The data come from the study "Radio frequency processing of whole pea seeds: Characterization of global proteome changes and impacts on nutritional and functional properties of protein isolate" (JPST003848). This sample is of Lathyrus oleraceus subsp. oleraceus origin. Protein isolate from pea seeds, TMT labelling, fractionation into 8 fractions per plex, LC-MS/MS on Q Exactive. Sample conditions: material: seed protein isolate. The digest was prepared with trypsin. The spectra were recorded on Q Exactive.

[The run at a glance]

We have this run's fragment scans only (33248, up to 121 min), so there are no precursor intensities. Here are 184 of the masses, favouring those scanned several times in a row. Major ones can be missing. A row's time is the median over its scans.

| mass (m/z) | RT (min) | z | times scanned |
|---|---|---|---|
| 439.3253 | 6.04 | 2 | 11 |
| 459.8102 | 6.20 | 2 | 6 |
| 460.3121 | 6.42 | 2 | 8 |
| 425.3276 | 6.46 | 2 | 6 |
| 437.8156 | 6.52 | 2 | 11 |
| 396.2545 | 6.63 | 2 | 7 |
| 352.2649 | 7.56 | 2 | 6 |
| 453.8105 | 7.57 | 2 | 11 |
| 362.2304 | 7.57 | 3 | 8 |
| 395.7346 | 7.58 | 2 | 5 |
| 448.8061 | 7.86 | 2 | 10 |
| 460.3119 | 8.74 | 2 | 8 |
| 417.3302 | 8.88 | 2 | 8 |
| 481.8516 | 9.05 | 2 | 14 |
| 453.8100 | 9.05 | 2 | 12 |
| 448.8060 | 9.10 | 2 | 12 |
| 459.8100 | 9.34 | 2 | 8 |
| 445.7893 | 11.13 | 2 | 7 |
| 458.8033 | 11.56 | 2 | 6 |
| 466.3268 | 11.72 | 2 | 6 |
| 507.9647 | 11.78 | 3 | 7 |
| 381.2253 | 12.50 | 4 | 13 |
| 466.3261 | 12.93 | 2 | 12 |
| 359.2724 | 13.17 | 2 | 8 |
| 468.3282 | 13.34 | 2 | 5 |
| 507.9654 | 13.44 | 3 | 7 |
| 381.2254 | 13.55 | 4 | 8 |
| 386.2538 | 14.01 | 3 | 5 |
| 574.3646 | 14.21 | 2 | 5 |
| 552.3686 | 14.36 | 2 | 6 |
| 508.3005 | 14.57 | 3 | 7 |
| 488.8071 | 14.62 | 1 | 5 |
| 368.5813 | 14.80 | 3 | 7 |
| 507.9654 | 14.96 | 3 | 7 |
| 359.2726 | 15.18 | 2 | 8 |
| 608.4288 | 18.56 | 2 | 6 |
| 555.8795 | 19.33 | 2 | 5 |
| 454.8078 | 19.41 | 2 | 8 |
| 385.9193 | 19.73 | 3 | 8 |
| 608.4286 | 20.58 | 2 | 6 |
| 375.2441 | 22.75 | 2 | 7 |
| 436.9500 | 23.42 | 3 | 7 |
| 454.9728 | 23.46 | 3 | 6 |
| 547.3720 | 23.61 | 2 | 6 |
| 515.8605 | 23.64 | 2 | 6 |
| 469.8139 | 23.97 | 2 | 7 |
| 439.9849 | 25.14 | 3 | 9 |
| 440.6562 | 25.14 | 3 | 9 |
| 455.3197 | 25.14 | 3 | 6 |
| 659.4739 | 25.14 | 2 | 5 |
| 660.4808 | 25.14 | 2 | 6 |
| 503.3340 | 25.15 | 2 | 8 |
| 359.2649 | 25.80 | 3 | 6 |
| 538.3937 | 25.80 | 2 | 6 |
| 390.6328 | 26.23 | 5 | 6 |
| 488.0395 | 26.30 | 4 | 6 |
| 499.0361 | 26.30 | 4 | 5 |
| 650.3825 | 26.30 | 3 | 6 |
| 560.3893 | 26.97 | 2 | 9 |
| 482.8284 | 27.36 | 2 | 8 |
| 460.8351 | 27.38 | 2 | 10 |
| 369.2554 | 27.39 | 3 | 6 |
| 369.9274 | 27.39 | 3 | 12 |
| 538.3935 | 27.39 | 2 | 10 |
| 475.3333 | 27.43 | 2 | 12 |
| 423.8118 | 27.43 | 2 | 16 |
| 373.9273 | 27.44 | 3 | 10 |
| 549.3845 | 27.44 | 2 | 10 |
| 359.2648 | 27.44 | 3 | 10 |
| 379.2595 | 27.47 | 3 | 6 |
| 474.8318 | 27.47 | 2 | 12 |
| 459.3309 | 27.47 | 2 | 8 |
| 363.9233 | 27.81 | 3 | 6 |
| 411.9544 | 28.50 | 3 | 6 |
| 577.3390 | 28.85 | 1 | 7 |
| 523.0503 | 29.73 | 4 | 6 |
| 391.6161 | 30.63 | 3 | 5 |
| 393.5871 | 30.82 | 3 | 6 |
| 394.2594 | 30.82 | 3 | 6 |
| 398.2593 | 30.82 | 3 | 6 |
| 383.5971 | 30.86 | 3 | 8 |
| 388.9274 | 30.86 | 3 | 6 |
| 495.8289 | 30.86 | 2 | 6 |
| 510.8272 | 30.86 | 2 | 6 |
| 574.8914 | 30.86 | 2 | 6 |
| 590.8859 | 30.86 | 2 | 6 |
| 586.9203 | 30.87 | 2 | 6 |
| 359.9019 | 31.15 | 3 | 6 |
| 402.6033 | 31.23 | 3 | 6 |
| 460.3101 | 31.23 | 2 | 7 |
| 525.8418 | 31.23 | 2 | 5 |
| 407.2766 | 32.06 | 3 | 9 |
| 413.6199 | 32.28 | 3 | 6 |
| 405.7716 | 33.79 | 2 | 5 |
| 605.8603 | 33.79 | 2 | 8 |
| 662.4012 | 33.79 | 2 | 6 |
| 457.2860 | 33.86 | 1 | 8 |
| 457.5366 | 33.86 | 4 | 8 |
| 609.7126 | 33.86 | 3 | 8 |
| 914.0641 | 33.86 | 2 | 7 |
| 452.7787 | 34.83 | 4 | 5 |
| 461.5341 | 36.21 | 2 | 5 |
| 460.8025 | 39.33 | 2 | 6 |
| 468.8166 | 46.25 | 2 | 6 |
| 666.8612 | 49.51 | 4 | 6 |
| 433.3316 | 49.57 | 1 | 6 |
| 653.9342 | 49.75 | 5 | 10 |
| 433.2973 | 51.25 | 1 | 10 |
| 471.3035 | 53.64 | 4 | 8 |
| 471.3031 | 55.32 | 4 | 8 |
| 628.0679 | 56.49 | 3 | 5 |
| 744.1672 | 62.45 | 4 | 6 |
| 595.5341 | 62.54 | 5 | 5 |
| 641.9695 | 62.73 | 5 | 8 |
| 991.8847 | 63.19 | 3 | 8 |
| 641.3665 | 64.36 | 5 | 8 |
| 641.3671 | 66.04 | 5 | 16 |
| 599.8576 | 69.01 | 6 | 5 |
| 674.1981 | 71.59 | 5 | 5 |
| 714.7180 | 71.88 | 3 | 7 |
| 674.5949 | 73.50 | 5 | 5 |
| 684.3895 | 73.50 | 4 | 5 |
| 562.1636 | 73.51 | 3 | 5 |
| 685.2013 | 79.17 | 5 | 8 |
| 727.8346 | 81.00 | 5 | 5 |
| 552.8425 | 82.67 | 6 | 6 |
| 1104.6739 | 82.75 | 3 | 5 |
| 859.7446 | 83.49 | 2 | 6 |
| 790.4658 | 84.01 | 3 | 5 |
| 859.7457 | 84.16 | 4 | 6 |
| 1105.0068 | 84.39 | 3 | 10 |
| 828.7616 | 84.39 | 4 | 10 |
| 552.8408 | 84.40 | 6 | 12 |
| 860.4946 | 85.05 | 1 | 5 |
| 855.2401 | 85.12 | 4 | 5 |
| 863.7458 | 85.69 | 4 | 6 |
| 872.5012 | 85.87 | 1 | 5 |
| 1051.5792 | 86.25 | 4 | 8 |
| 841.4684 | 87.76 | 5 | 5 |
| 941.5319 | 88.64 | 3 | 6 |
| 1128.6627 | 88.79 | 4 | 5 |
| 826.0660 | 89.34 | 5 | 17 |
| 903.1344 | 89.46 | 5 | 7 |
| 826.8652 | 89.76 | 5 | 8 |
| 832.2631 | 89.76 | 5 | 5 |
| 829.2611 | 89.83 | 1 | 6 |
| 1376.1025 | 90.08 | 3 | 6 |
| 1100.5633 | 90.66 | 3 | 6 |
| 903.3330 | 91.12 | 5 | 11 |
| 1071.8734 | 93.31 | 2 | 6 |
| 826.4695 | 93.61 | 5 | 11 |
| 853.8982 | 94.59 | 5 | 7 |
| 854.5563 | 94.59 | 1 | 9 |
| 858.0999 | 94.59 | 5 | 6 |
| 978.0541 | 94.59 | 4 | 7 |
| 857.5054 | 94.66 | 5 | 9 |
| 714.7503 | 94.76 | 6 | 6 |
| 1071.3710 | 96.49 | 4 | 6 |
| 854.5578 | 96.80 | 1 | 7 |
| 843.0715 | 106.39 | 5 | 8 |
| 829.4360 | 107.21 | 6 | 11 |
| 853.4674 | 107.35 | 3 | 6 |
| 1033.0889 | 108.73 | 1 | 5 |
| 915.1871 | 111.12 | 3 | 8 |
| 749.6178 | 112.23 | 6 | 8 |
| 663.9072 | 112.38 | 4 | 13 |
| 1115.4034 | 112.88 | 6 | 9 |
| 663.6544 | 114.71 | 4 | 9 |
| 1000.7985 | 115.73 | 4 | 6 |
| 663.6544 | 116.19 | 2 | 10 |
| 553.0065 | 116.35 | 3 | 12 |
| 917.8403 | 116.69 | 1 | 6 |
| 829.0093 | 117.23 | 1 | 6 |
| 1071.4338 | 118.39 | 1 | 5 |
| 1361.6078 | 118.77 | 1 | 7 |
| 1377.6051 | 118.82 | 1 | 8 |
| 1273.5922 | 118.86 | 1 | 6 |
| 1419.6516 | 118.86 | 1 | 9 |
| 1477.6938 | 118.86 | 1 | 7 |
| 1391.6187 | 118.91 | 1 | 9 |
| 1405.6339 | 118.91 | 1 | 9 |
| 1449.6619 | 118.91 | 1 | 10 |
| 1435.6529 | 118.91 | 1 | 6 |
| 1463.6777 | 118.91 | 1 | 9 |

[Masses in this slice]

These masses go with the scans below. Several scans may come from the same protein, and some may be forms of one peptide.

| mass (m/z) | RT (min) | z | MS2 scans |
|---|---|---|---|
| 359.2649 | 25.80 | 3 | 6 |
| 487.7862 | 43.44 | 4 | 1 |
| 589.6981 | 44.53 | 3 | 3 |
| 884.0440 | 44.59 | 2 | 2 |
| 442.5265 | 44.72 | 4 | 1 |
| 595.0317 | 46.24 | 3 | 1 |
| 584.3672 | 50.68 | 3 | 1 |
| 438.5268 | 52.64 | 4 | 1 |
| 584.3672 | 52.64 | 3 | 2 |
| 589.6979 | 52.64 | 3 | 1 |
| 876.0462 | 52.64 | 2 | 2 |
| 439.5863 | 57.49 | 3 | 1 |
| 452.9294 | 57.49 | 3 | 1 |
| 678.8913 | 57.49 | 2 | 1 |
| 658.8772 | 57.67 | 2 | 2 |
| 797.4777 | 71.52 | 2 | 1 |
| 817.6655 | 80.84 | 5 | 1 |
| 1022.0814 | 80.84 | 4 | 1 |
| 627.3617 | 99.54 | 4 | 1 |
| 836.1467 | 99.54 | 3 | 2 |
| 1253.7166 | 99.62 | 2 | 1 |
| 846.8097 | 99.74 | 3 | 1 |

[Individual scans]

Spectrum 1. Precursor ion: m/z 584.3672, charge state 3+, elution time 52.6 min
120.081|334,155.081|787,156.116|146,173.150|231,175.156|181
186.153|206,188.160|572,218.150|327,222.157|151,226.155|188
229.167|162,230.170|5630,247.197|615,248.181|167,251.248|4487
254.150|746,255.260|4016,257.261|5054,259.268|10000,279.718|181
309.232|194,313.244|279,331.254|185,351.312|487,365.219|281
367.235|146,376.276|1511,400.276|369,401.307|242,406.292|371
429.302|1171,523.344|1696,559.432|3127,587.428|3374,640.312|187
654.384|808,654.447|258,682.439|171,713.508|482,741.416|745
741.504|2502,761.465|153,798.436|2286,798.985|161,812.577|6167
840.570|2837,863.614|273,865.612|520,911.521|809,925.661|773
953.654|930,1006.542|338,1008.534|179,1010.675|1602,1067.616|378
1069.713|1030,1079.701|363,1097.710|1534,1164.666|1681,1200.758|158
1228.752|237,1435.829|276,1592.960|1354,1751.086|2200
Putative IDs:
1. [TMT6plex]-K[TMT6plex]PGVIGSMFK[TMT6plex], high, 99%
Protein: Late embryogenesis abundant protein ECP63-like domain-containing protein (KIW84_031478, A0A9D4XRX4)
Matched peaks: a_4 = 812.577 | intact tag = 230.170 | b_1 = 587.428 | a_1 = 559.432 | b_4 = 840.570 | b_3 = 741.504 | y_5 = 798.436 | prec = 1751.086 | y_2 = 523.344 | y_9 = 1164.666 | b_6 = 1010.675 | b_7 = 1097.710 | y_1 = 376.276 | a_7 = 1069.713 | b_5 = 953.654 | y_6 = 911.521 | y_3 = 654.384 | a_5 = 925.661 | int. PGV = 254.150 | y_4 = 741.416 | a_3 = 713.508 | y_8 = 1067.616 | b_7-H2O = 1079.701 | immonium F = 120.081 | b_8 = 1228.752 | a_8 = 1200.758 | int. PGVI = 367.235

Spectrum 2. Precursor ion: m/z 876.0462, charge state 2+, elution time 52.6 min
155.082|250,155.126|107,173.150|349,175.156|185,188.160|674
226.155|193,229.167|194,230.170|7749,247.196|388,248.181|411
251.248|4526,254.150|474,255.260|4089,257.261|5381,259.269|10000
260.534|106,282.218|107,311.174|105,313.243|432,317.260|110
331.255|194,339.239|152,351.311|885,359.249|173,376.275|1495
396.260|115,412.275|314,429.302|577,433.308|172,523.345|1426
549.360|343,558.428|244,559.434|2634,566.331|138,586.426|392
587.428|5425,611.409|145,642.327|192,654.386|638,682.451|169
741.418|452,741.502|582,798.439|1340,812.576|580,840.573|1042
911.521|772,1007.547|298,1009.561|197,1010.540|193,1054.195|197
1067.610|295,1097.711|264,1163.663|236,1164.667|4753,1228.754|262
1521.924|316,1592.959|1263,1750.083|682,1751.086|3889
The same neutral mass as scan 1, in a different charge state and at about the same time. Shared peaks include that scan's y_1, y_2, y_3, y_4, y_5, y_6, y_8 and y_9.
Putative IDs:
1. [TMT6plex]-K[TMT6plex]PGVIGSMFK[TMT6plex], high, 99%
Protein: Late embryogenesis abundant protein ECP63-like domain-containing protein (KIW84_031478, A0A9D4XRX4)
Matched peaks: intact tag = 230.170 | b_1 = 587.428 | y_9 = 1164.667 | prec = 1751.086 | a_1 = 559.434 | y_1 = 376.275 | y_2 = 523.345 | y_5 = 798.439 | b_4 = 840.573 | y_6 = 911.521 | y_3 = 654.386 | b_3 = 741.502 | a_4 = 812.576 | int. PGV = 254.150 | y_4 = 741.418 | b_7^2 = 549.360 | y_8 = 1067.610 | b_7 = 1097.711 | b_8 = 1228.754 | y_1-NH3 = 359.249

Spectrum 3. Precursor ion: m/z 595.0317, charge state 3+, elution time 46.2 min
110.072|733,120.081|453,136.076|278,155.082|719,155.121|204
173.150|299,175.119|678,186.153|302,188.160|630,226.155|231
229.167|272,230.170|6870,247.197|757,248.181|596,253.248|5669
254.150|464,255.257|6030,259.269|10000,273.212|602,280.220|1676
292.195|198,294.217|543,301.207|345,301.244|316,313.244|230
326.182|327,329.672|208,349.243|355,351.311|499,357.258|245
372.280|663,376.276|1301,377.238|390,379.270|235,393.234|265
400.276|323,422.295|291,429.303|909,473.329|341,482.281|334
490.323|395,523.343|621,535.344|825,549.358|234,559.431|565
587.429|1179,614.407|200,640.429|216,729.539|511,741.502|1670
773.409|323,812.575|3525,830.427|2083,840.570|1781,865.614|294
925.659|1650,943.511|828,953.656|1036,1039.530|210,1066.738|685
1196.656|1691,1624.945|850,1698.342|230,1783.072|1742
Against scan 1, the neutral mass is about 31.99 Da heavier. Recurring here: scan 1's b_1, b_3, b_4, b_5, y_1 and y_2. Shifted by that mass: scan 1's y_4 to 773.409, y_5 to 830.427, y_6 to 943.511, y_9 to 1196.656.
Putative IDs:
1. [TMT6plex]-K[TMT6plex]PGVIGSM[Dioxidation]FK[TMT6plex], fairly high, 90%
Protein: Late embryogenesis abundant protein ECP63-like domain-containing protein (KIW84_031478, A0A9D4XRX4)
Matched peaks: intact tag = 230.170 | a_4 = 812.575 | y_5 = 830.427 | b_4 = 840.570 | prec = 1783.072 | y_9 = 1196.656 | b_3 = 741.502 | a_5 = 925.659 | y_1 = 376.276 | b_1 = 587.429 | b_5 = 953.656 | y_6 = 943.511 | y_2 = 523.343 | a_1 = 559.431 | b_1^2 = 294.217 | int. PGV = 254.150 | immonium F = 120.081 | y_4 = 773.409 | b_7^2 = 549.358

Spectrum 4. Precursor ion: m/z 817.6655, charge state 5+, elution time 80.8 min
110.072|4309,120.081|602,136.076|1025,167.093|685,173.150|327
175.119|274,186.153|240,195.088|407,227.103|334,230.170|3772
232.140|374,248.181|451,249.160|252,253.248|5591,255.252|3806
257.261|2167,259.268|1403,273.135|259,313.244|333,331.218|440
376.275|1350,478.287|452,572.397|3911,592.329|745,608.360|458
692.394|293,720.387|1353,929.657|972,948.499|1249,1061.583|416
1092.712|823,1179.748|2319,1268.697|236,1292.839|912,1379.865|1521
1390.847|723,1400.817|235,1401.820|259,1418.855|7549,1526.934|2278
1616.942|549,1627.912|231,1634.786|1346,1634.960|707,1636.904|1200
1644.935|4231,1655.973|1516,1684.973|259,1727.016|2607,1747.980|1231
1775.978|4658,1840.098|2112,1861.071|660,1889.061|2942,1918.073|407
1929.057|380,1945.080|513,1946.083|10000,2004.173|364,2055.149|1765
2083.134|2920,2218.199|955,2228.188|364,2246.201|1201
Putative IDs: no reliable match

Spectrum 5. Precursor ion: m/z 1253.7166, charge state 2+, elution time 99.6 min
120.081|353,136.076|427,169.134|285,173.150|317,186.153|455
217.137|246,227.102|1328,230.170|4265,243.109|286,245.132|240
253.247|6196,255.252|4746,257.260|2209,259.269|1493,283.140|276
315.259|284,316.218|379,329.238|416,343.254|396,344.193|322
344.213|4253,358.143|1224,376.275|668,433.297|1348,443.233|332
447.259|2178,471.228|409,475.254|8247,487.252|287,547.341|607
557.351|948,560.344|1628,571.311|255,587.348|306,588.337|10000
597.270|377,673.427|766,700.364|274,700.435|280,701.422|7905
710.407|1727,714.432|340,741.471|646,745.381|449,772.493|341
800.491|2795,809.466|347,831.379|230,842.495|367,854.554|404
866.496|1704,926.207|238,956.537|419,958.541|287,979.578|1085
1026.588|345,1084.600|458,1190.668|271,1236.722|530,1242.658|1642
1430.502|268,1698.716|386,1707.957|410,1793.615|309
Putative IDs:
1. [TMT6plex]-NMIIVPEMIGSIIGVYNGK[TMT6plex], high, 99%
Protein: 40S ribosomal protein S15-4 (KIW84_061584, A0A9D4W5F4)
Matched peaks: b_3 = 588.337 | b_2 = 475.254 | b_4 = 701.422 | intact tag = 230.170 | b_1 = 344.213 | b_5 = 800.491 | a_2 = 447.259 | y_4 = 710.407 | y_6 = 866.496 | a_3 = 560.344 | y_2 = 433.297 | int. PE = 227.102 | int. PEM = 358.143 | y_7 = 979.578 | a_4 = 673.427 | y_1 = 376.275 | y_3 = 547.341 | y_10 = 1236.722 | immonium Y = 136.076 | int. PEMI = 471.228 | a_1 = 316.218 | y_5 = 809.466 | b_7 = 1026.588 | a_5 = 772.493 | b_3-NH3 = 571.311 | int. MI-CO = 217.137 | int. MI = 245.132

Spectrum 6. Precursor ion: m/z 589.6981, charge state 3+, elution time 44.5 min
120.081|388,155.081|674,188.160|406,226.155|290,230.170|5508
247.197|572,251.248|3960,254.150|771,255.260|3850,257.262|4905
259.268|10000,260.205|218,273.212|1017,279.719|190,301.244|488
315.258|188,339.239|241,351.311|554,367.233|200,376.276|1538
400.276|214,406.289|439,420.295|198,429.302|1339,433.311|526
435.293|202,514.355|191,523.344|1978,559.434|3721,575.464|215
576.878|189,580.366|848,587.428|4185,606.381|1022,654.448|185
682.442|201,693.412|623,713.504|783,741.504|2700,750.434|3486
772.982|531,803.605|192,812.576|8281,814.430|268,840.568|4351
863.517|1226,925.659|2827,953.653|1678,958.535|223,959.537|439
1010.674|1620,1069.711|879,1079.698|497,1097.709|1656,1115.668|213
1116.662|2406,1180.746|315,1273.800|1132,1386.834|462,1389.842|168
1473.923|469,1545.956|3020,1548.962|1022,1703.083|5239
Against scan 1, the neutral mass is about 15.99 Da heavier. Shared peaks include that scan's b_1, b_3, b_4, b_5, b_6, b_7, y_1 and y_2. Moved by the same mass: that scan's y_5 to 814.430.
Putative IDs:
1. [TMT6plex]-K[TMT6plex]PGVIGSM[Oxidation]FK[TMT6plex], high, 99%
Protein: Late embryogenesis abundant protein ECP63-like domain-containing protein (KIW84_031478, A0A9D4XRX4)
Matched peaks: a_4 = 812.576 | intact tag = 230.170 | b_4 = 840.568 | b_1 = 587.428 | a_1 = 559.434 | y_5-CH4SO = 750.434 | a_5 = 925.659 | b_3 = 741.504 | y_9-CH4SO = 1116.662 | y_2 = 523.344 | b_5 = 953.653 | b_7 = 1097.709 | b_6 = 1010.674 | y_1 = 376.276 | y_6-CH4SO = 863.517 | y_3-CH4SO = 606.381 | a_7 = 1069.711 | a_3 = 713.504 | int. PGV = 254.150 | y_4-CH4SO = 693.412 | b_7-H2O = 1079.698 | immonium F = 120.081 | b_8-CH4SO = 1180.746 | y_5 = 814.430 | int. PGVI = 367.233

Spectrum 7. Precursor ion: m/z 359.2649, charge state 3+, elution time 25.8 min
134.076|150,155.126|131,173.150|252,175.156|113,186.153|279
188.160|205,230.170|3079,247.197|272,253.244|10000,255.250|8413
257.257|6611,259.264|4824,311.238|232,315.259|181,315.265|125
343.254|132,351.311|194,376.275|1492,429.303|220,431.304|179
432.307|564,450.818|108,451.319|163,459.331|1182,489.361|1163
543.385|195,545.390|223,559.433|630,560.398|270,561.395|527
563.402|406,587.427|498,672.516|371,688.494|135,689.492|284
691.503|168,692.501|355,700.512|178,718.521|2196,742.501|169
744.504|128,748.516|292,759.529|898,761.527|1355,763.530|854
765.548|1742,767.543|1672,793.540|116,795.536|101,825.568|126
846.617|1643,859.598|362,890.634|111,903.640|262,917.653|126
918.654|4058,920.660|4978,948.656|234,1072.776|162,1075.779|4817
Putative IDs: no reliable match

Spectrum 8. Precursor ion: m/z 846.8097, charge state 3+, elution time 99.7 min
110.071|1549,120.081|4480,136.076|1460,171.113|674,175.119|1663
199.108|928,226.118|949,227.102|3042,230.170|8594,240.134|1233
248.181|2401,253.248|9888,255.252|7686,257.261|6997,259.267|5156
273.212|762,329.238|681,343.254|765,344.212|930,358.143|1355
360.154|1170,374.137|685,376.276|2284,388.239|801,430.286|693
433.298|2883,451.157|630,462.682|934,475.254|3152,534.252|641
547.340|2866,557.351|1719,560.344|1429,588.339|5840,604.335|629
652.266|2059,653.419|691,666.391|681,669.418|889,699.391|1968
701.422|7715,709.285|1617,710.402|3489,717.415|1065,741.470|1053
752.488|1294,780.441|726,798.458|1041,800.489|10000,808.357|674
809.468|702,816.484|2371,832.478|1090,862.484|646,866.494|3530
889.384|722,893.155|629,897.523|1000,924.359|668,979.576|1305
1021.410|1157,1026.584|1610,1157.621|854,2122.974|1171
Compared with scan 5, this peptide measures about 31.99 Da heavier. Shared peaks include that scan's b_5, y_1, y_2, y_3, y_4, y_5, y_6 and y_7.
Putative IDs:
1. [TMT6plex]-NMIIVP[Oxidation]EM[Oxidation]IGSIIGVYNGK[TMT6plex], fairly high, 90%
2. [TMT6plex]-NM[Oxidation]IIVPEM[Oxidation]IGSIIGVYNGK[TMT6plex], very low, 5%
Protein: 40S ribosomal protein S15-4 (KIW84_061584, A0A9D4W5F4)
Matched peaks under the best match: b_5 = 800.489 | intact tag = 230.170 | b_4 = 701.422 | b_3 = 588.339 | y_6 = 866.494 | y_4 = 710.402 | b_2 = 475.254 | y_2 = 433.298 | y_3 = 547.340 | y_1 = 376.276 | immonium Y = 136.076 | a_3 = 560.344 | y_7 = 979.576 | b_1 = 344.212 | y_5 = 809.468 | y_11-H2O^2 = 666.391

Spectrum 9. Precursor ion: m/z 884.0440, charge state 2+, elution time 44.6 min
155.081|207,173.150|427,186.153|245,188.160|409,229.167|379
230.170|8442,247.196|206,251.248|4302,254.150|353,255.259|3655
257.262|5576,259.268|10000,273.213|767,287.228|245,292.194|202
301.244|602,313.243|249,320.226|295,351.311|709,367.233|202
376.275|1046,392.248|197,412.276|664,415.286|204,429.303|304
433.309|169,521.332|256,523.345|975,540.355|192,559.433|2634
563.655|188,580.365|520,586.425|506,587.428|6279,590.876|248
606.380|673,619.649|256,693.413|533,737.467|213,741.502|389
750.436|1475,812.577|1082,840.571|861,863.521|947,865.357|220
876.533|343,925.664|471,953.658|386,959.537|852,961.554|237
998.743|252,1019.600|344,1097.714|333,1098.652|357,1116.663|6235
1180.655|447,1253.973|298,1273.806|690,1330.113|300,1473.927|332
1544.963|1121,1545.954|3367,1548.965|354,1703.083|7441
Same neutral mass as scan 6, in a different charge state and at about the same time. Shared peaks include scan 6's b_1, b_3, b_4, b_5, b_7, y_1 and y_2.
Putative IDs:
1. [TMT6plex]-K[TMT6plex]PGVIGSM[Oxidation]FK[TMT6plex], high, 99%
Protein: Late embryogenesis abundant protein ECP63-like domain-containing protein (KIW84_031478, A0A9D4XRX4)
Matched peaks: intact tag = 230.170 | b_1 = 587.428 | y_9-CH4SO = 1116.663 | a_1 = 559.433 | y_5-CH4SO = 750.436 | a_4 = 812.577 | y_1 = 376.275 | y_2 = 523.345 | y_6-CH4SO = 863.521 | b_4 = 840.571 | y_3-CH4SO = 606.380 | y_4-CH4SO = 693.413 | a_5 = 925.664 | y_9 = 1180.655 | b_3 = 741.502 | b_5 = 953.658 | b_7 = 1097.714 | b_7-H2O^2 = 540.355

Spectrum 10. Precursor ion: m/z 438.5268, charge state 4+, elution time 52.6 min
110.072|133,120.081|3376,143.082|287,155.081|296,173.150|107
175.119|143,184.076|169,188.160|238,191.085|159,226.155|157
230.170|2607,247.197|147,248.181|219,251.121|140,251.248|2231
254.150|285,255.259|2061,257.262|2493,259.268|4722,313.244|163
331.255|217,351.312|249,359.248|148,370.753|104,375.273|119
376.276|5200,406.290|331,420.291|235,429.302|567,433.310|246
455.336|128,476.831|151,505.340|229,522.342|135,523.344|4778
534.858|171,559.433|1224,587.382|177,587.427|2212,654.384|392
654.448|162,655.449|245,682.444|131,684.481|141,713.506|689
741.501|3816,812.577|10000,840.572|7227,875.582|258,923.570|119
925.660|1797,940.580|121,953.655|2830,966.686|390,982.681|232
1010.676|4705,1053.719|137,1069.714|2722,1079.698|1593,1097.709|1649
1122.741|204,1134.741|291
Same neutral mass as scan 2, at another charge and at about the same time. Shared peaks include that scan's b_1, b_3, b_4, b_7, y_1, y_2 and y_3.
Putative IDs:
1. [TMT6plex]-K[TMT6plex]PGVIGSMFK[TMT6plex], high, 99%
Protein: Late embryogenesis abundant protein ECP63-like domain-containing protein (KIW84_031478, A0A9D4XRX4)
Matched peaks: a_4 = 812.577 | b_4 = 840.572 | y_1 = 376.276 | y_2 = 523.344 | b_6 = 1010.676 | b_3 = 741.501 | immonium F = 120.081 | b_5 = 953.655 | a_7 = 1069.714 | intact tag = 230.170 | b_1 = 587.427 | a_5 = 925.660 | b_7 = 1097.709 | b_7-H2O = 1079.698 | a_1 = 559.433 | a_3 = 713.506 | y_3 = 654.384 | int. PG = 155.081 | int. PGV = 254.150 | a_6 = 982.681 | y_1-NH3 = 359.248 | b_2 = 684.481

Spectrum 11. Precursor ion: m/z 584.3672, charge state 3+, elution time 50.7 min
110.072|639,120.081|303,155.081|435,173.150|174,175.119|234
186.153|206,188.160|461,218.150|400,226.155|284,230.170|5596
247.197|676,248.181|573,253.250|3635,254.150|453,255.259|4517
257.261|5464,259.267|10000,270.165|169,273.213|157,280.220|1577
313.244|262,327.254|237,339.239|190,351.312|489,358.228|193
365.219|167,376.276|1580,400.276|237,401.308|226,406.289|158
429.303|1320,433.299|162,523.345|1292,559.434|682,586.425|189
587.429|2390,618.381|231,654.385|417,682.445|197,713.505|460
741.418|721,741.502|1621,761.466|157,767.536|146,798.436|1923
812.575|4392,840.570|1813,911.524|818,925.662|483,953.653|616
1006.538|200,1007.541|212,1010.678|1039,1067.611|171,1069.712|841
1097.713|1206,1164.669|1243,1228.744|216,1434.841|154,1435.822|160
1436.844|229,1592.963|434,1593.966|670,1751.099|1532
The same precursor as scan 1, but 2 min earlier. Recurring here: scan 1's y_1, y_2, y_3, y_4, y_5, y_6, y_8 and y_9.
Putative IDs:
1. [TMT6plex]-K[TMT6plex]PGVIGSMFK[TMT6plex], high, 99%
Protein: Late embryogenesis abundant protein ECP63-like domain-containing protein (KIW84_031478, A0A9D4XRX4)
Matched peaks: intact tag = 230.170 | a_4 = 812.575 | b_1 = 587.429 | y_5 = 798.436 | b_4 = 840.570 | b_3 = 741.502 | y_1 = 376.276 | y_2 = 523.345 | y_9 = 1164.669 | b_7 = 1097.713 | b_6 = 1010.678 | a_7 = 1069.712 | y_6 = 911.524 | y_4 = 741.418 | a_1 = 559.434 | b_5 = 953.653 | a_5 = 925.662 | a_3 = 713.505 | int. PGV = 254.150 | y_3 = 654.385 | immonium F = 120.081 | b_8 = 1228.744 | y_8 = 1067.611

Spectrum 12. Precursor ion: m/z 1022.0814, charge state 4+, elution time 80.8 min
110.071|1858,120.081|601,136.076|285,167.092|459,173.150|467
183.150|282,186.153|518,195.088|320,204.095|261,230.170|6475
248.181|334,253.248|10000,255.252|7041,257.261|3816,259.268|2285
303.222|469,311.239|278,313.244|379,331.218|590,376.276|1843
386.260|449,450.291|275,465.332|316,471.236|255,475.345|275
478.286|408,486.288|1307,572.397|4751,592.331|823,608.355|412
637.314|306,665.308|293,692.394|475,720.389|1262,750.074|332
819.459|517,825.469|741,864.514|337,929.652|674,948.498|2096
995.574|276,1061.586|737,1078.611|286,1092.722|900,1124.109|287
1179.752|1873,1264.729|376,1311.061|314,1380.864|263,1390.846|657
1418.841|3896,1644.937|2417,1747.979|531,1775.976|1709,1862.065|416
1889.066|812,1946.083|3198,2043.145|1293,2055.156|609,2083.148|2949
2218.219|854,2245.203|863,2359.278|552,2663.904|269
Putative IDs:
1. [TMT6plex]-TFNQVEIK[TMT6plex]PEMIGHYLAEFSISYK[TMT6plex]PVK[TMT6plex], high, 99%
Protein: 40S ribosomal protein S15-4 (KIW84_061584, A0A9D4W5F4)
Matched peaks: intact tag = 230.170 | y_3 = 572.397 | b_8 = 1418.841 | b_13 = 1946.083 | b_14 = 2083.148 | b_10 = 1644.937 | b_6 = 948.498 | y_6 = 1179.752 | immonium H = 110.071 | y_1 = 376.276 | b_11 = 1775.976 | prec^2 = 2043.145 | b_4 = 720.389 | y_5 = 1092.722 | b_3 = 592.331 | b_12 = 1889.066 | b_7 = 1061.586 | y_4 = 929.652 | a_8 = 1390.846 | a_14 = 2055.156 | immonium F = 120.081 | b_1 = 331.218 | b_16 = 2359.278 | a_11 = 1747.979 | b_5 = 819.459 | a_4 = 692.394 | a_1 = 303.222 | int. GH-CO = 167.092 | b_2 = 478.286 | int. GH = 195.088 | y_4^2 = 465.332 | int. PEMIGH = 665.308 | immonium Y = 136.076 | y_2 = 475.345 | a_2 = 450.291 | int. IGHY = 471.236

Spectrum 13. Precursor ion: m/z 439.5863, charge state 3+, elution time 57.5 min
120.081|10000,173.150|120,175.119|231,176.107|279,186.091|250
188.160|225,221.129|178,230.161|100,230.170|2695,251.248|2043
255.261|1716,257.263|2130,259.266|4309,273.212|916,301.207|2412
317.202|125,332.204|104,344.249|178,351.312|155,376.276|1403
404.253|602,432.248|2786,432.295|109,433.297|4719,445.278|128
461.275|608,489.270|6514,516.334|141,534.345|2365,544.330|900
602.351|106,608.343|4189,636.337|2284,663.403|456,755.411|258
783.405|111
Putative IDs:
1. [TMT6plex]-AMGFFTGK[TMT6plex], high, 99%
Protein: Late embryogenesis abundant protein ECP63-like domain-containing protein (KIW84_031478, A0A9D4XRX4)
Matched peaks: immonium F = 120.081 | b_3 = 489.270 | y_2 = 433.297 | a_4 = 608.343 | b_2 = 432.248 | intact tag = 230.170 | b_1 = 301.207 | y_3 = 534.345 | b_4 = 636.337 | y_1 = 376.276 | a_1 = 273.212 | a_3 = 461.275 | a_2 = 404.253 | y_4-H2O = 663.403 | a_5 = 755.411 | y_3-H2O = 516.334 | b_5 = 783.405 | y_4-H2O^2 = 332.204

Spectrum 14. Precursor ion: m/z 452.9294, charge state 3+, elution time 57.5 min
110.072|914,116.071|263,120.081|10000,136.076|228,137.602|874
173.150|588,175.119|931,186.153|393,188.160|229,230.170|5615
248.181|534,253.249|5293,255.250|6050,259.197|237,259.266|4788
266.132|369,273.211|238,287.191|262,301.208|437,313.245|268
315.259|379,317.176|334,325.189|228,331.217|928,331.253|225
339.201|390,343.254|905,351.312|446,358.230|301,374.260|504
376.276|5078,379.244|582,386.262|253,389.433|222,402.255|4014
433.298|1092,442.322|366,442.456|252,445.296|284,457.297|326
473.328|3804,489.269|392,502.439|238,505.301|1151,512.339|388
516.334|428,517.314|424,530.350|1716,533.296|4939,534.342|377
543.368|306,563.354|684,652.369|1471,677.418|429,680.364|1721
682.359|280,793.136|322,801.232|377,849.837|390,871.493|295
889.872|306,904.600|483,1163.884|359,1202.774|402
Putative IDs:
1. [TMT6plex]-TAMFFGPK[TMT6plex], high, 99%
Protein: (S)-hydroxynitrile lyase (KIW84_042723, A0A9D4XFZ5)
Matched peaks: immonium F = 120.081 | intact tag = 230.170 | y_1 = 376.276 | b_3 = 533.296 | b_2 = 402.255 | y_2 = 473.328 | b_4 = 680.364 | y_3 = 530.350 | a_4 = 652.369 | a_3 = 505.301 | b_1 = 331.217 | a_2 = 374.260 | y_4 = 677.418 | y_3-H2O = 512.339

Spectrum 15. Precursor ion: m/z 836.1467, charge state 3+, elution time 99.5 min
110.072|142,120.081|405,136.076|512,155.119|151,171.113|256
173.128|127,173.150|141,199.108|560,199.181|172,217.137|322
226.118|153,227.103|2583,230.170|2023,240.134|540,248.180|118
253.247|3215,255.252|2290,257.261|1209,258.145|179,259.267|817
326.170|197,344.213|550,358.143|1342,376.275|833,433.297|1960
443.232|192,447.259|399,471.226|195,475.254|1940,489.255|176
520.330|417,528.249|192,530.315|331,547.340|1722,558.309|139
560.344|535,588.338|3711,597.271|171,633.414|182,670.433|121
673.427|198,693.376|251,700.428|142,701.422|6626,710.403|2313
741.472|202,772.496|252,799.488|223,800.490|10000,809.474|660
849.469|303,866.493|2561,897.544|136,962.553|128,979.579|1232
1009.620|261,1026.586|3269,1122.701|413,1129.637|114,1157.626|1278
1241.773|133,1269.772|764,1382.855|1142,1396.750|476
The same neutral mass as scan 5, in a different charge state and at about the same time. The peaks in common include scan 5's b_7, y_1, y_2, y_3, y_4, y_5, y_6 and y_7.
Putative IDs:
1. [TMT6plex]-NMIIVPEMIGSIIGVYNGK[TMT6plex], high, 99%
Protein: 40S ribosomal protein S15-4 (KIW84_061584, A0A9D4W5F4)
Matched peaks: b_5 = 800.490 | b_4 = 701.422 | b_3 = 588.338 | b_7 = 1026.586 | int. PE = 227.103 | y_6 = 866.493 | y_4 = 710.403 | intact tag = 230.170 | y_2 = 433.297 | b_2 = 475.254 | y_3 = 547.340 | int. PEM = 358.143 | b_8 = 1157.626 | y_7 = 979.579 | y_1 = 376.275 | y_5 = 809.474 | int. PE-CO = 199.108 | b_1 = 344.213 | int. IGS-H2O = 240.134 | a_3 = 560.344 | immonium Y = 136.076 | b_11-H2O = 1396.750 | a_2 = 447.259 | y_3-NH3 = 530.315 | y_6-NH3 = 849.469 | int. IG = 171.113 | a_5 = 772.496 | y_4-NH3 = 693.376 | a_4 = 673.427 | int. VPE = 326.170 | int. PEMI = 471.226 | int. PEMIG = 528.249 | int. IGS = 258.145 | b_6 = 897.544 | y_7-NH3 = 962.553 | a_8 = 1129.637

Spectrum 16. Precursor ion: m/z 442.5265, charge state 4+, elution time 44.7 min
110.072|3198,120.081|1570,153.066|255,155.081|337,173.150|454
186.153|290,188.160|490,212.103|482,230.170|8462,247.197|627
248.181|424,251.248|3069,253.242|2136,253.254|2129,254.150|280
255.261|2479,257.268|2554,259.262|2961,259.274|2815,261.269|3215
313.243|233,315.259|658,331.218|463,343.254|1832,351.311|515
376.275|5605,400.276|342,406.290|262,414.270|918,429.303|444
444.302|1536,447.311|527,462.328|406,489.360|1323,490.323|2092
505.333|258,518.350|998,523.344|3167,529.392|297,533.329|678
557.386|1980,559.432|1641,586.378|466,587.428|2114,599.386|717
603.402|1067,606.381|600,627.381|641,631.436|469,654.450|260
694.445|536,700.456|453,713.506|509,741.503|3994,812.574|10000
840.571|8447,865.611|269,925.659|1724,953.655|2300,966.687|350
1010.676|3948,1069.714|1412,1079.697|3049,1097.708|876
The same neutral mass as scan 9, in a different charge state and at about the same time. Shared peaks include scan 9's b_1, b_3, b_4, b_5, b_7, y_1 and y_2.
Putative IDs:
1. [TMT6plex]-K[TMT6plex]PGVIGSM[Oxidation]FK[TMT6plex], high, 99%
Protein: Late embryogenesis abundant protein ECP63-like domain-containing protein (KIW84_031478, A0A9D4XRX4)
Matched peaks: a_4 = 812.574 | intact tag = 230.170 | b_4 = 840.571 | y_1 = 376.275 | b_3 = 741.503 | b_6 = 1010.676 | y_2 = 523.344 | b_7-H2O = 1079.697 | b_5 = 953.655 | b_1 = 587.428 | a_5 = 925.659 | a_1 = 559.432 | immonium F = 120.081 | a_7 = 1069.714 | b_7 = 1097.708 | y_3-CH4SO = 606.381 | a_3 = 713.506 | int. PGV = 254.150 | y_2-H2O = 505.333

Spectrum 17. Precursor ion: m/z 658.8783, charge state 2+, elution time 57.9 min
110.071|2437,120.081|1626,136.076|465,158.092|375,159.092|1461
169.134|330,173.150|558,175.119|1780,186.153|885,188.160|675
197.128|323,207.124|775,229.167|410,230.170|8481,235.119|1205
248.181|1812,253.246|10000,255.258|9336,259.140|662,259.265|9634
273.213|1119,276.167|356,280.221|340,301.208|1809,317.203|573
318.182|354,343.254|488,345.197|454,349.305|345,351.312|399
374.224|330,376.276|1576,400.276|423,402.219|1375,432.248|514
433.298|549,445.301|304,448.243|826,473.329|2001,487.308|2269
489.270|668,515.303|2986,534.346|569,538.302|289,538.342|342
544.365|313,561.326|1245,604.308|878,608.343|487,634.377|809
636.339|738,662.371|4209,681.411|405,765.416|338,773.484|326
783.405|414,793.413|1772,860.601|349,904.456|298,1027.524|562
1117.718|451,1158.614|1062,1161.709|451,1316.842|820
The same neutral mass as scan 13, in a different charge state and at about the same time. The peaks in common include scan 13's b_1, b_2, b_3, b_4, b_5, y_1, y_2 and y_3.
Putative IDs:
1. [TMT6plex]-AMGFFTGK[TMT6plex], fairly high, 90%
Protein: Late embryogenesis abundant protein ECP63-like domain-containing protein (KIW84_031478, A0A9D4XRX4)
Matched peaks: intact tag = 230.170 | b_1 = 301.208 | immonium F = 120.081 | y_1 = 376.276 | a_1 = 273.213 | b_4 = 636.339 | b_3 = 489.270 | y_3 = 534.346 | y_2 = 433.298 | b_2 = 432.248 | a_4 = 608.343 | b_5 = 783.405 | y_4 = 681.411

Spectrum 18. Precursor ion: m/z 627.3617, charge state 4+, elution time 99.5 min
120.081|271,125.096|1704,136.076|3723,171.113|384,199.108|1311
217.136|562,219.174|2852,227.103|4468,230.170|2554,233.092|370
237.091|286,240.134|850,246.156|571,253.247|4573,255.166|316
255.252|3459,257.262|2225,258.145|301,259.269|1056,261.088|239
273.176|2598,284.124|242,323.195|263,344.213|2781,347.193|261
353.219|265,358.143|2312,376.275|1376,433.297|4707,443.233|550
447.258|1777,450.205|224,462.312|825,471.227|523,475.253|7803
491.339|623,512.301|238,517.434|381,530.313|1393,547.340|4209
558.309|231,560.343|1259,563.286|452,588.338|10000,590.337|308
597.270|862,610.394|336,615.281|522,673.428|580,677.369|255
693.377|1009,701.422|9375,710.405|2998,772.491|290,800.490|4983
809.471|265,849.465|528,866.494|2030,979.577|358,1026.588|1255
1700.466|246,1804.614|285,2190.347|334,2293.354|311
The same neutral mass as scan 15, at another charge and at about the same time. Recurring here: that scan's b_7, y_1, y_2, y_3, y_4, y_5, y_6 and y_7.
Putative IDs:
1. [TMT6plex]-NMIIVPEMIGSIIGVYNGK[TMT6plex], high, 99%
Protein: 40S ribosomal protein S15-4 (KIW84_061584, A0A9D4W5F4)
Matched peaks: b_3 = 588.338 | b_4 = 701.422 | b_2 = 475.253 | b_5 = 800.490 | y_2 = 433.297 | int. PE = 227.103 | y_3 = 547.340 | immonium Y = 136.076 | y_4 = 710.405 | b_1 = 344.213 | intact tag = 230.170 | int. PEM = 358.143 | y_6 = 866.494 | a_2 = 447.258 | y_3-NH3 = 530.313 | y_1 = 376.275 | int. PE-CO = 199.108 | a_3 = 560.343 | b_7 = 1026.588 | y_4-NH3 = 693.377 | int. IGS-H2O = 240.134 | a_4 = 673.428 | y_6-NH3 = 849.465 | int. PEMI = 471.227 | int. PEMIGS = 615.281 | int. IG = 171.113 | y_7 = 979.577 | int. IGS = 258.145 | a_5 = 772.491 | y_5 = 809.471 | y_4-NH3^2 = 347.193 | int. EM = 261.088

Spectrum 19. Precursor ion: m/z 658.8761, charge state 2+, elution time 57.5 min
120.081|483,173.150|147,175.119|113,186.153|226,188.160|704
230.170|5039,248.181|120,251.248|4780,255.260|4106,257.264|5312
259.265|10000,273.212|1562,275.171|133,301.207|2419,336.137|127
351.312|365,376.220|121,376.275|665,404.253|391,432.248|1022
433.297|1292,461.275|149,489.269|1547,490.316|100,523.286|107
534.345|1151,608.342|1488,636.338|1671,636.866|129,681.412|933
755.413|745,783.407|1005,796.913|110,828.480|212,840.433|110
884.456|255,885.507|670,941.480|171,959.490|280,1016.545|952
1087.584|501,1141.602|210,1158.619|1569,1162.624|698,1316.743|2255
The same neutral mass as scan 13, at another charge and at about the same time. Recurring here: scan 13's b_1, b_2, b_3, b_4, b_5, y_1, y_2 and y_3.
Putative IDs:
1. [TMT6plex]-AMGFFTGK[TMT6plex], high, 99%
Protein: Late embryogenesis abundant protein ECP63-like domain-containing protein (KIW84_031478, A0A9D4XRX4)
Matched peaks: intact tag = 230.170 | b_1 = 301.207 | prec = 1316.743 | b_4 = 636.338 | a_1 = 273.212 | b_3 = 489.269 | a_4 = 608.342 | y_2 = 433.297 | y_3 = 534.345 | b_2 = 432.248 | b_5 = 783.407 | y_7 = 1016.545 | y_4 = 681.412 | a_5 = 755.413 | y_6 = 885.507 | y_1 = 376.275 | immonium F = 120.081 | a_2 = 404.253 | b_6 = 884.456 | y_5 = 828.480 | b_7 = 941.480 | a_3 = 461.275 | int. MGF = 336.137

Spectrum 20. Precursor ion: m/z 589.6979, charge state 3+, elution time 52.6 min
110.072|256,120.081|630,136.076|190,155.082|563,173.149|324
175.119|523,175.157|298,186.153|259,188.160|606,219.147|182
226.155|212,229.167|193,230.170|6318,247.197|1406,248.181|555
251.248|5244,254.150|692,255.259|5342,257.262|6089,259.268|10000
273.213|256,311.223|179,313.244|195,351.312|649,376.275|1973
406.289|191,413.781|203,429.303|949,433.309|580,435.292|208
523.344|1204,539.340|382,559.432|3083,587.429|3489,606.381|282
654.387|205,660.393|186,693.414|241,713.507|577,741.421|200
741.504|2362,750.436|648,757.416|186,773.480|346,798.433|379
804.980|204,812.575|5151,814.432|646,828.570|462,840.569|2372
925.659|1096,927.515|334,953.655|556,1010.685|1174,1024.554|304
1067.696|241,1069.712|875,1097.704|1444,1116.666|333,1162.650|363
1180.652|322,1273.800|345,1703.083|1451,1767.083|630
The same precursor as scan 6, but 8 min later. Recurring here: scan 6's b_3, b_4, b_5, b_6, b_7, y_1, y_2 and y_5.
Putative IDs:
1. [TMT6plex]-K[TMT6plex]PGVIGSM[Oxidation]FK[TMT6plex], high, 99%
Protein: Late embryogenesis abundant protein ECP63-like domain-containing protein (KIW84_031478, A0A9D4XRX4)
Matched peaks: intact tag = 230.170 | a_4 = 812.575 | b_1 = 587.429 | a_1 = 559.432 | b_4 = 840.569 | b_3 = 741.504 | y_1 = 376.275 | b_7 = 1097.704 | y_2 = 523.344 | b_6 = 1010.685 | a_5 = 925.659 | a_7 = 1069.712 | int. PGV = 254.150 | y_5-CH4SO = 750.436 | y_5 = 814.432 | immonium F = 120.081 | prec = 1767.083 | a_3 = 713.507 | b_5 = 953.655 | y_9-H2O = 1162.650 | y_6 = 927.515 | y_9-CH4SO = 1116.666 | y_9 = 1180.652 | y_3-CH4SO = 606.381 | y_4-CH4SO = 693.414 | y_4 = 757.416

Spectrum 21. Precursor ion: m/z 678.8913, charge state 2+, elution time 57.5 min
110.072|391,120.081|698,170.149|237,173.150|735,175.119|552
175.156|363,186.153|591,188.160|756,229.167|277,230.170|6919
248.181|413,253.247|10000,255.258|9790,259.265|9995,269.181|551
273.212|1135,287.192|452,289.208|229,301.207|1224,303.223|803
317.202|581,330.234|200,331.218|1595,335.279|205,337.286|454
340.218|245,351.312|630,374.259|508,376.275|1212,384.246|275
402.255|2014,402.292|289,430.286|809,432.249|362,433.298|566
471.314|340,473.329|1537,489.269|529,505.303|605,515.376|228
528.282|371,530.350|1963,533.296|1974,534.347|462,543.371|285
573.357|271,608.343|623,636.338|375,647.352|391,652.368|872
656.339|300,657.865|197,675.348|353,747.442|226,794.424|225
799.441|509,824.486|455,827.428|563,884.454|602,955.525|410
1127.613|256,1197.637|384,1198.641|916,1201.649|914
Same neutral mass as scan 14, at another charge and at about the same time. The peaks in common include scan 14's b_1, b_2, b_3, y_1, y_2 and y_3.
Putative IDs:
1. [TMT6plex]-TAMFFGPK[TMT6plex], high, 99%
Protein: (S)-hydroxynitrile lyase (KIW84_042723, A0A9D4XFZ5)
Matched peaks: intact tag = 230.170 | b_2 = 402.255 | b_3 = 533.296 | y_3 = 530.350 | b_1 = 331.218 | y_2 = 473.329 | y_1 = 376.275 | a_1 = 303.223 | immonium F = 120.081 | a_3 = 505.303 | b_6 = 884.454 | b_5 = 827.428 | a_5 = 799.441 | a_2 = 374.259 | y_5 = 824.486 | y_6 = 955.525 | b_2-H2O = 384.246

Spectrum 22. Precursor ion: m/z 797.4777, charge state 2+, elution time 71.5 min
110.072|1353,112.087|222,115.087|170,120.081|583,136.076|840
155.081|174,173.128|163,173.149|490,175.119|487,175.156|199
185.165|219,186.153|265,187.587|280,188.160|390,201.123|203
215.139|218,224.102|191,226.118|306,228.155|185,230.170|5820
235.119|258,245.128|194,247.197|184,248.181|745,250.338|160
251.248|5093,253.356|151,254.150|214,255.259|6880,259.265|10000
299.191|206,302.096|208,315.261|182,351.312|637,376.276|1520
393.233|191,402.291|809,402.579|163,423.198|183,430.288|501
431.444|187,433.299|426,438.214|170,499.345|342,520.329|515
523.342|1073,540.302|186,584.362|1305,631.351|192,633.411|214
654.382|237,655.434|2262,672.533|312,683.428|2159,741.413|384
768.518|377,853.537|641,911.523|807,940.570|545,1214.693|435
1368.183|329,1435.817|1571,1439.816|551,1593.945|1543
Against scan 2, the neutral mass is about 157.14 Da lighter. The peaks in common include that scan's y_1, y_2, y_3, y_4 and y_6. Shifted by that mass: that scan's b_1 to 430.288, b_3 to 584.362, b_4 to 683.428, b_7 to 940.570.
Putative IDs:
1. [TMT6plex]-K[Lactyl]PGVIGSMFK[TMT6plex], medium, 75%
Protein: Late embryogenesis abundant protein ECP63-like domain-containing protein (KIW84_031478, A0A9D4XRX4), if the peptide is right
Matched peaks: intact tag = 230.170 | a_4 = 655.434 | b_4 = 683.428 | prec = 1593.945 | y_1 = 376.276 | b_3 = 584.362 | y_2 = 523.342 | a_1 = 402.291 | y_6 = 911.523 | b_6 = 853.537 | immonium F = 120.081 | b_7 = 940.570 | b_1 = 430.288 | y_4 = 741.413 | a_2 = 499.345 | y_3 = 654.382

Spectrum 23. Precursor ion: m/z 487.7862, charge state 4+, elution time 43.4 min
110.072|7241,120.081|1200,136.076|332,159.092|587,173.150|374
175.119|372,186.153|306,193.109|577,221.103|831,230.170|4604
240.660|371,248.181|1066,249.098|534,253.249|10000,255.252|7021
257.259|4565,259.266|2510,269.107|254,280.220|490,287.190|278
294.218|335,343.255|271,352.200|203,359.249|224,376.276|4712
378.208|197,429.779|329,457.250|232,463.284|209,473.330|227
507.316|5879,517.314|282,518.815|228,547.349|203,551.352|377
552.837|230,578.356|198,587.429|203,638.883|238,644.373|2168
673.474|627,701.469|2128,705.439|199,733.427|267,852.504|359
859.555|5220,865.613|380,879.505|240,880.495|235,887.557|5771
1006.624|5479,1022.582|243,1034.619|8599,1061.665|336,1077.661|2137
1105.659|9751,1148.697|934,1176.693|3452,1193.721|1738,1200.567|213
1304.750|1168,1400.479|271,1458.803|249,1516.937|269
Putative IDs:
1. [TMT6plex]-K[TMT6plex]NWFAAQHMK[TMT6plex], high, 99%
Protein: Cytochrome b-c1 complex subunit 7 (KIW84_060807, A0A9D4W0N2)
Matched peaks: b_5 = 1105.659 | b_4 = 1034.619 | immonium H = 110.072 | y_2 = 507.316 | b_3 = 887.557 | a_4 = 1006.624 | a_3 = 859.555 | y_1 = 376.276 | intact tag = 230.170 | b_6 = 1176.693 | y_3 = 644.373 | a_5 = 1077.661 | b_2 = 701.469 | immonium F = 120.081 | b_7 = 1304.750 | a_6 = 1148.697 | a_2 = 673.474 | immonium W = 159.092 | b_1^2 = 294.218 | int. HM = 269.107 | y_1-NH3 = 359.249 | b_1 = 587.429 | y_4-NH3^2 = 378.208

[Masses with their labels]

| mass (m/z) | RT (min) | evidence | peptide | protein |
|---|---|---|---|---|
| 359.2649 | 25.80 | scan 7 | unknown | - |
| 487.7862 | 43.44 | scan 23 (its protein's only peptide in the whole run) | [TMT6plex]-K[TMT6plex]NWFAAQHMK[TMT6plex] | Cytochrome b-c1 complex subunit 7 (A0A9D4W0N2) (rests on one peptide) |
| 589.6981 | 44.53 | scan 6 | [TMT6plex]-K[TMT6plex]PGVIGSM[Oxidation]FK[TMT6plex] | Late embryogenesis abundant protein ECP63-like domain-containing protein (A0A9D4XRX4) |
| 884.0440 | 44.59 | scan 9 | [TMT6plex]-K[TMT6plex]PGVIGSM[Oxidation]FK[TMT6plex] | Late embryogenesis abundant protein ECP63-like domain-containing protein (A0A9D4XRX4) |
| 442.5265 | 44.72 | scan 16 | [TMT6plex]-K[TMT6plex]PGVIGSM[Oxidation]FK[TMT6plex] | Late embryogenesis abundant protein ECP63-like domain-containing protein (A0A9D4XRX4) |
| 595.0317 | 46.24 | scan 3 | [TMT6plex]-K[TMT6plex]PGVIGSM[Dioxidation]FK[TMT6plex] | Late embryogenesis abundant protein ECP63-like domain-containing protein (A0A9D4XRX4) |
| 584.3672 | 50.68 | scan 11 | [TMT6plex]-K[TMT6plex]PGVIGSMFK[TMT6plex] | Late embryogenesis abundant protein ECP63-like domain-containing protein (A0A9D4XRX4) |
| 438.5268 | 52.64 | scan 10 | [TMT6plex]-K[TMT6plex]PGVIGSMFK[TMT6plex] | Late embryogenesis abundant protein ECP63-like domain-containing protein (A0A9D4XRX4) |
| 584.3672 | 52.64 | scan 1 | [TMT6plex]-K[TMT6plex]PGVIGSMFK[TMT6plex] | Late embryogenesis abundant protein ECP63-like domain-containing protein (A0A9D4XRX4) |
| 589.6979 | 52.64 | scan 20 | [TMT6plex]-K[TMT6plex]PGVIGSM[Oxidation]FK[TMT6plex] | Late embryogenesis abundant protein ECP63-like domain-containing protein (A0A9D4XRX4) |
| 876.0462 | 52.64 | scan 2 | [TMT6plex]-K[TMT6plex]PGVIGSMFK[TMT6plex] | Late embryogenesis abundant protein ECP63-like domain-containing protein (A0A9D4XRX4) |
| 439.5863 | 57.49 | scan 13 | [TMT6plex]-AMGFFTGK[TMT6plex] | Late embryogenesis abundant protein ECP63-like domain-containing protein (A0A9D4XRX4) |
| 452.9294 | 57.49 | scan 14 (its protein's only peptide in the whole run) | [TMT6plex]-TAMFFGPK[TMT6plex] | (S)-hydroxynitrile lyase (A0A9D4XFZ5) (rests on one peptide) |
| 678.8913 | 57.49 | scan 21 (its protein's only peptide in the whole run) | [TMT6plex]-TAMFFGPK[TMT6plex] | (S)-hydroxynitrile lyase (A0A9D4XFZ5) (rests on one peptide) |
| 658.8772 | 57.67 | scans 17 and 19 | [TMT6plex]-AMGFFTGK[TMT6plex] | Late embryogenesis abundant protein ECP63-like domain-containing protein (A0A9D4XRX4) |
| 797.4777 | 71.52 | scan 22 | [TMT6plex]-K[Lactyl]PGVIGSMFK[TMT6plex] (uncertain) | Late embryogenesis abundant protein ECP63-like domain-containing protein (A0A9D4XRX4), if the peptide is right |
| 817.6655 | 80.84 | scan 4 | unknown | - |
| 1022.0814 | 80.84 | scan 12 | [TMT6plex]-TFNQVEIK[TMT6plex]PEMIGHYLAEFSISYK[TMT6plex]PVK[TMT6plex] | 40S ribosomal protein S15-4 (A0A9D4W5F4) |
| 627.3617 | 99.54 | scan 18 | [TMT6plex]-NMIIVPEMIGSIIGVYNGK[TMT6plex] | 40S ribosomal protein S15-4 (A0A9D4W5F4) |
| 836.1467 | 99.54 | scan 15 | [TMT6plex]-NMIIVPEMIGSIIGVYNGK[TMT6plex] | 40S ribosomal protein S15-4 (A0A9D4W5F4) |
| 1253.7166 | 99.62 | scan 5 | [TMT6plex]-NMIIVPEMIGSIIGVYNGK[TMT6plex] | 40S ribosomal protein S15-4 (A0A9D4W5F4) |
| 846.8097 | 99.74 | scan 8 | [TMT6plex]-NMIIVP[Oxidation]EM[Oxidation]IGSIIGVYNGK[TMT6plex] (site uncertain) | 40S ribosomal protein S15-4 (A0A9D4W5F4) |

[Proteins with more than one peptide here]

- Scans 1, 2, 3, 6, 9, 10, 11, 13, 16, 17, 19 and 20: 2 peptides of Late embryogenesis abundant protein ECP63-like domain-containing protein (KIW84_031478, A0A9D4XRX4). These scans cover residues 77-86 and 333-340 of its 426 residues. Scan 22 may belong here too.
- Scans 5, 8, 12, 15 and 18: 2 peptides of 40S ribosomal protein S15-4 (KIW84_061584, A0A9D4W5F4). These scans cover residues 175-220 of its 238 residues.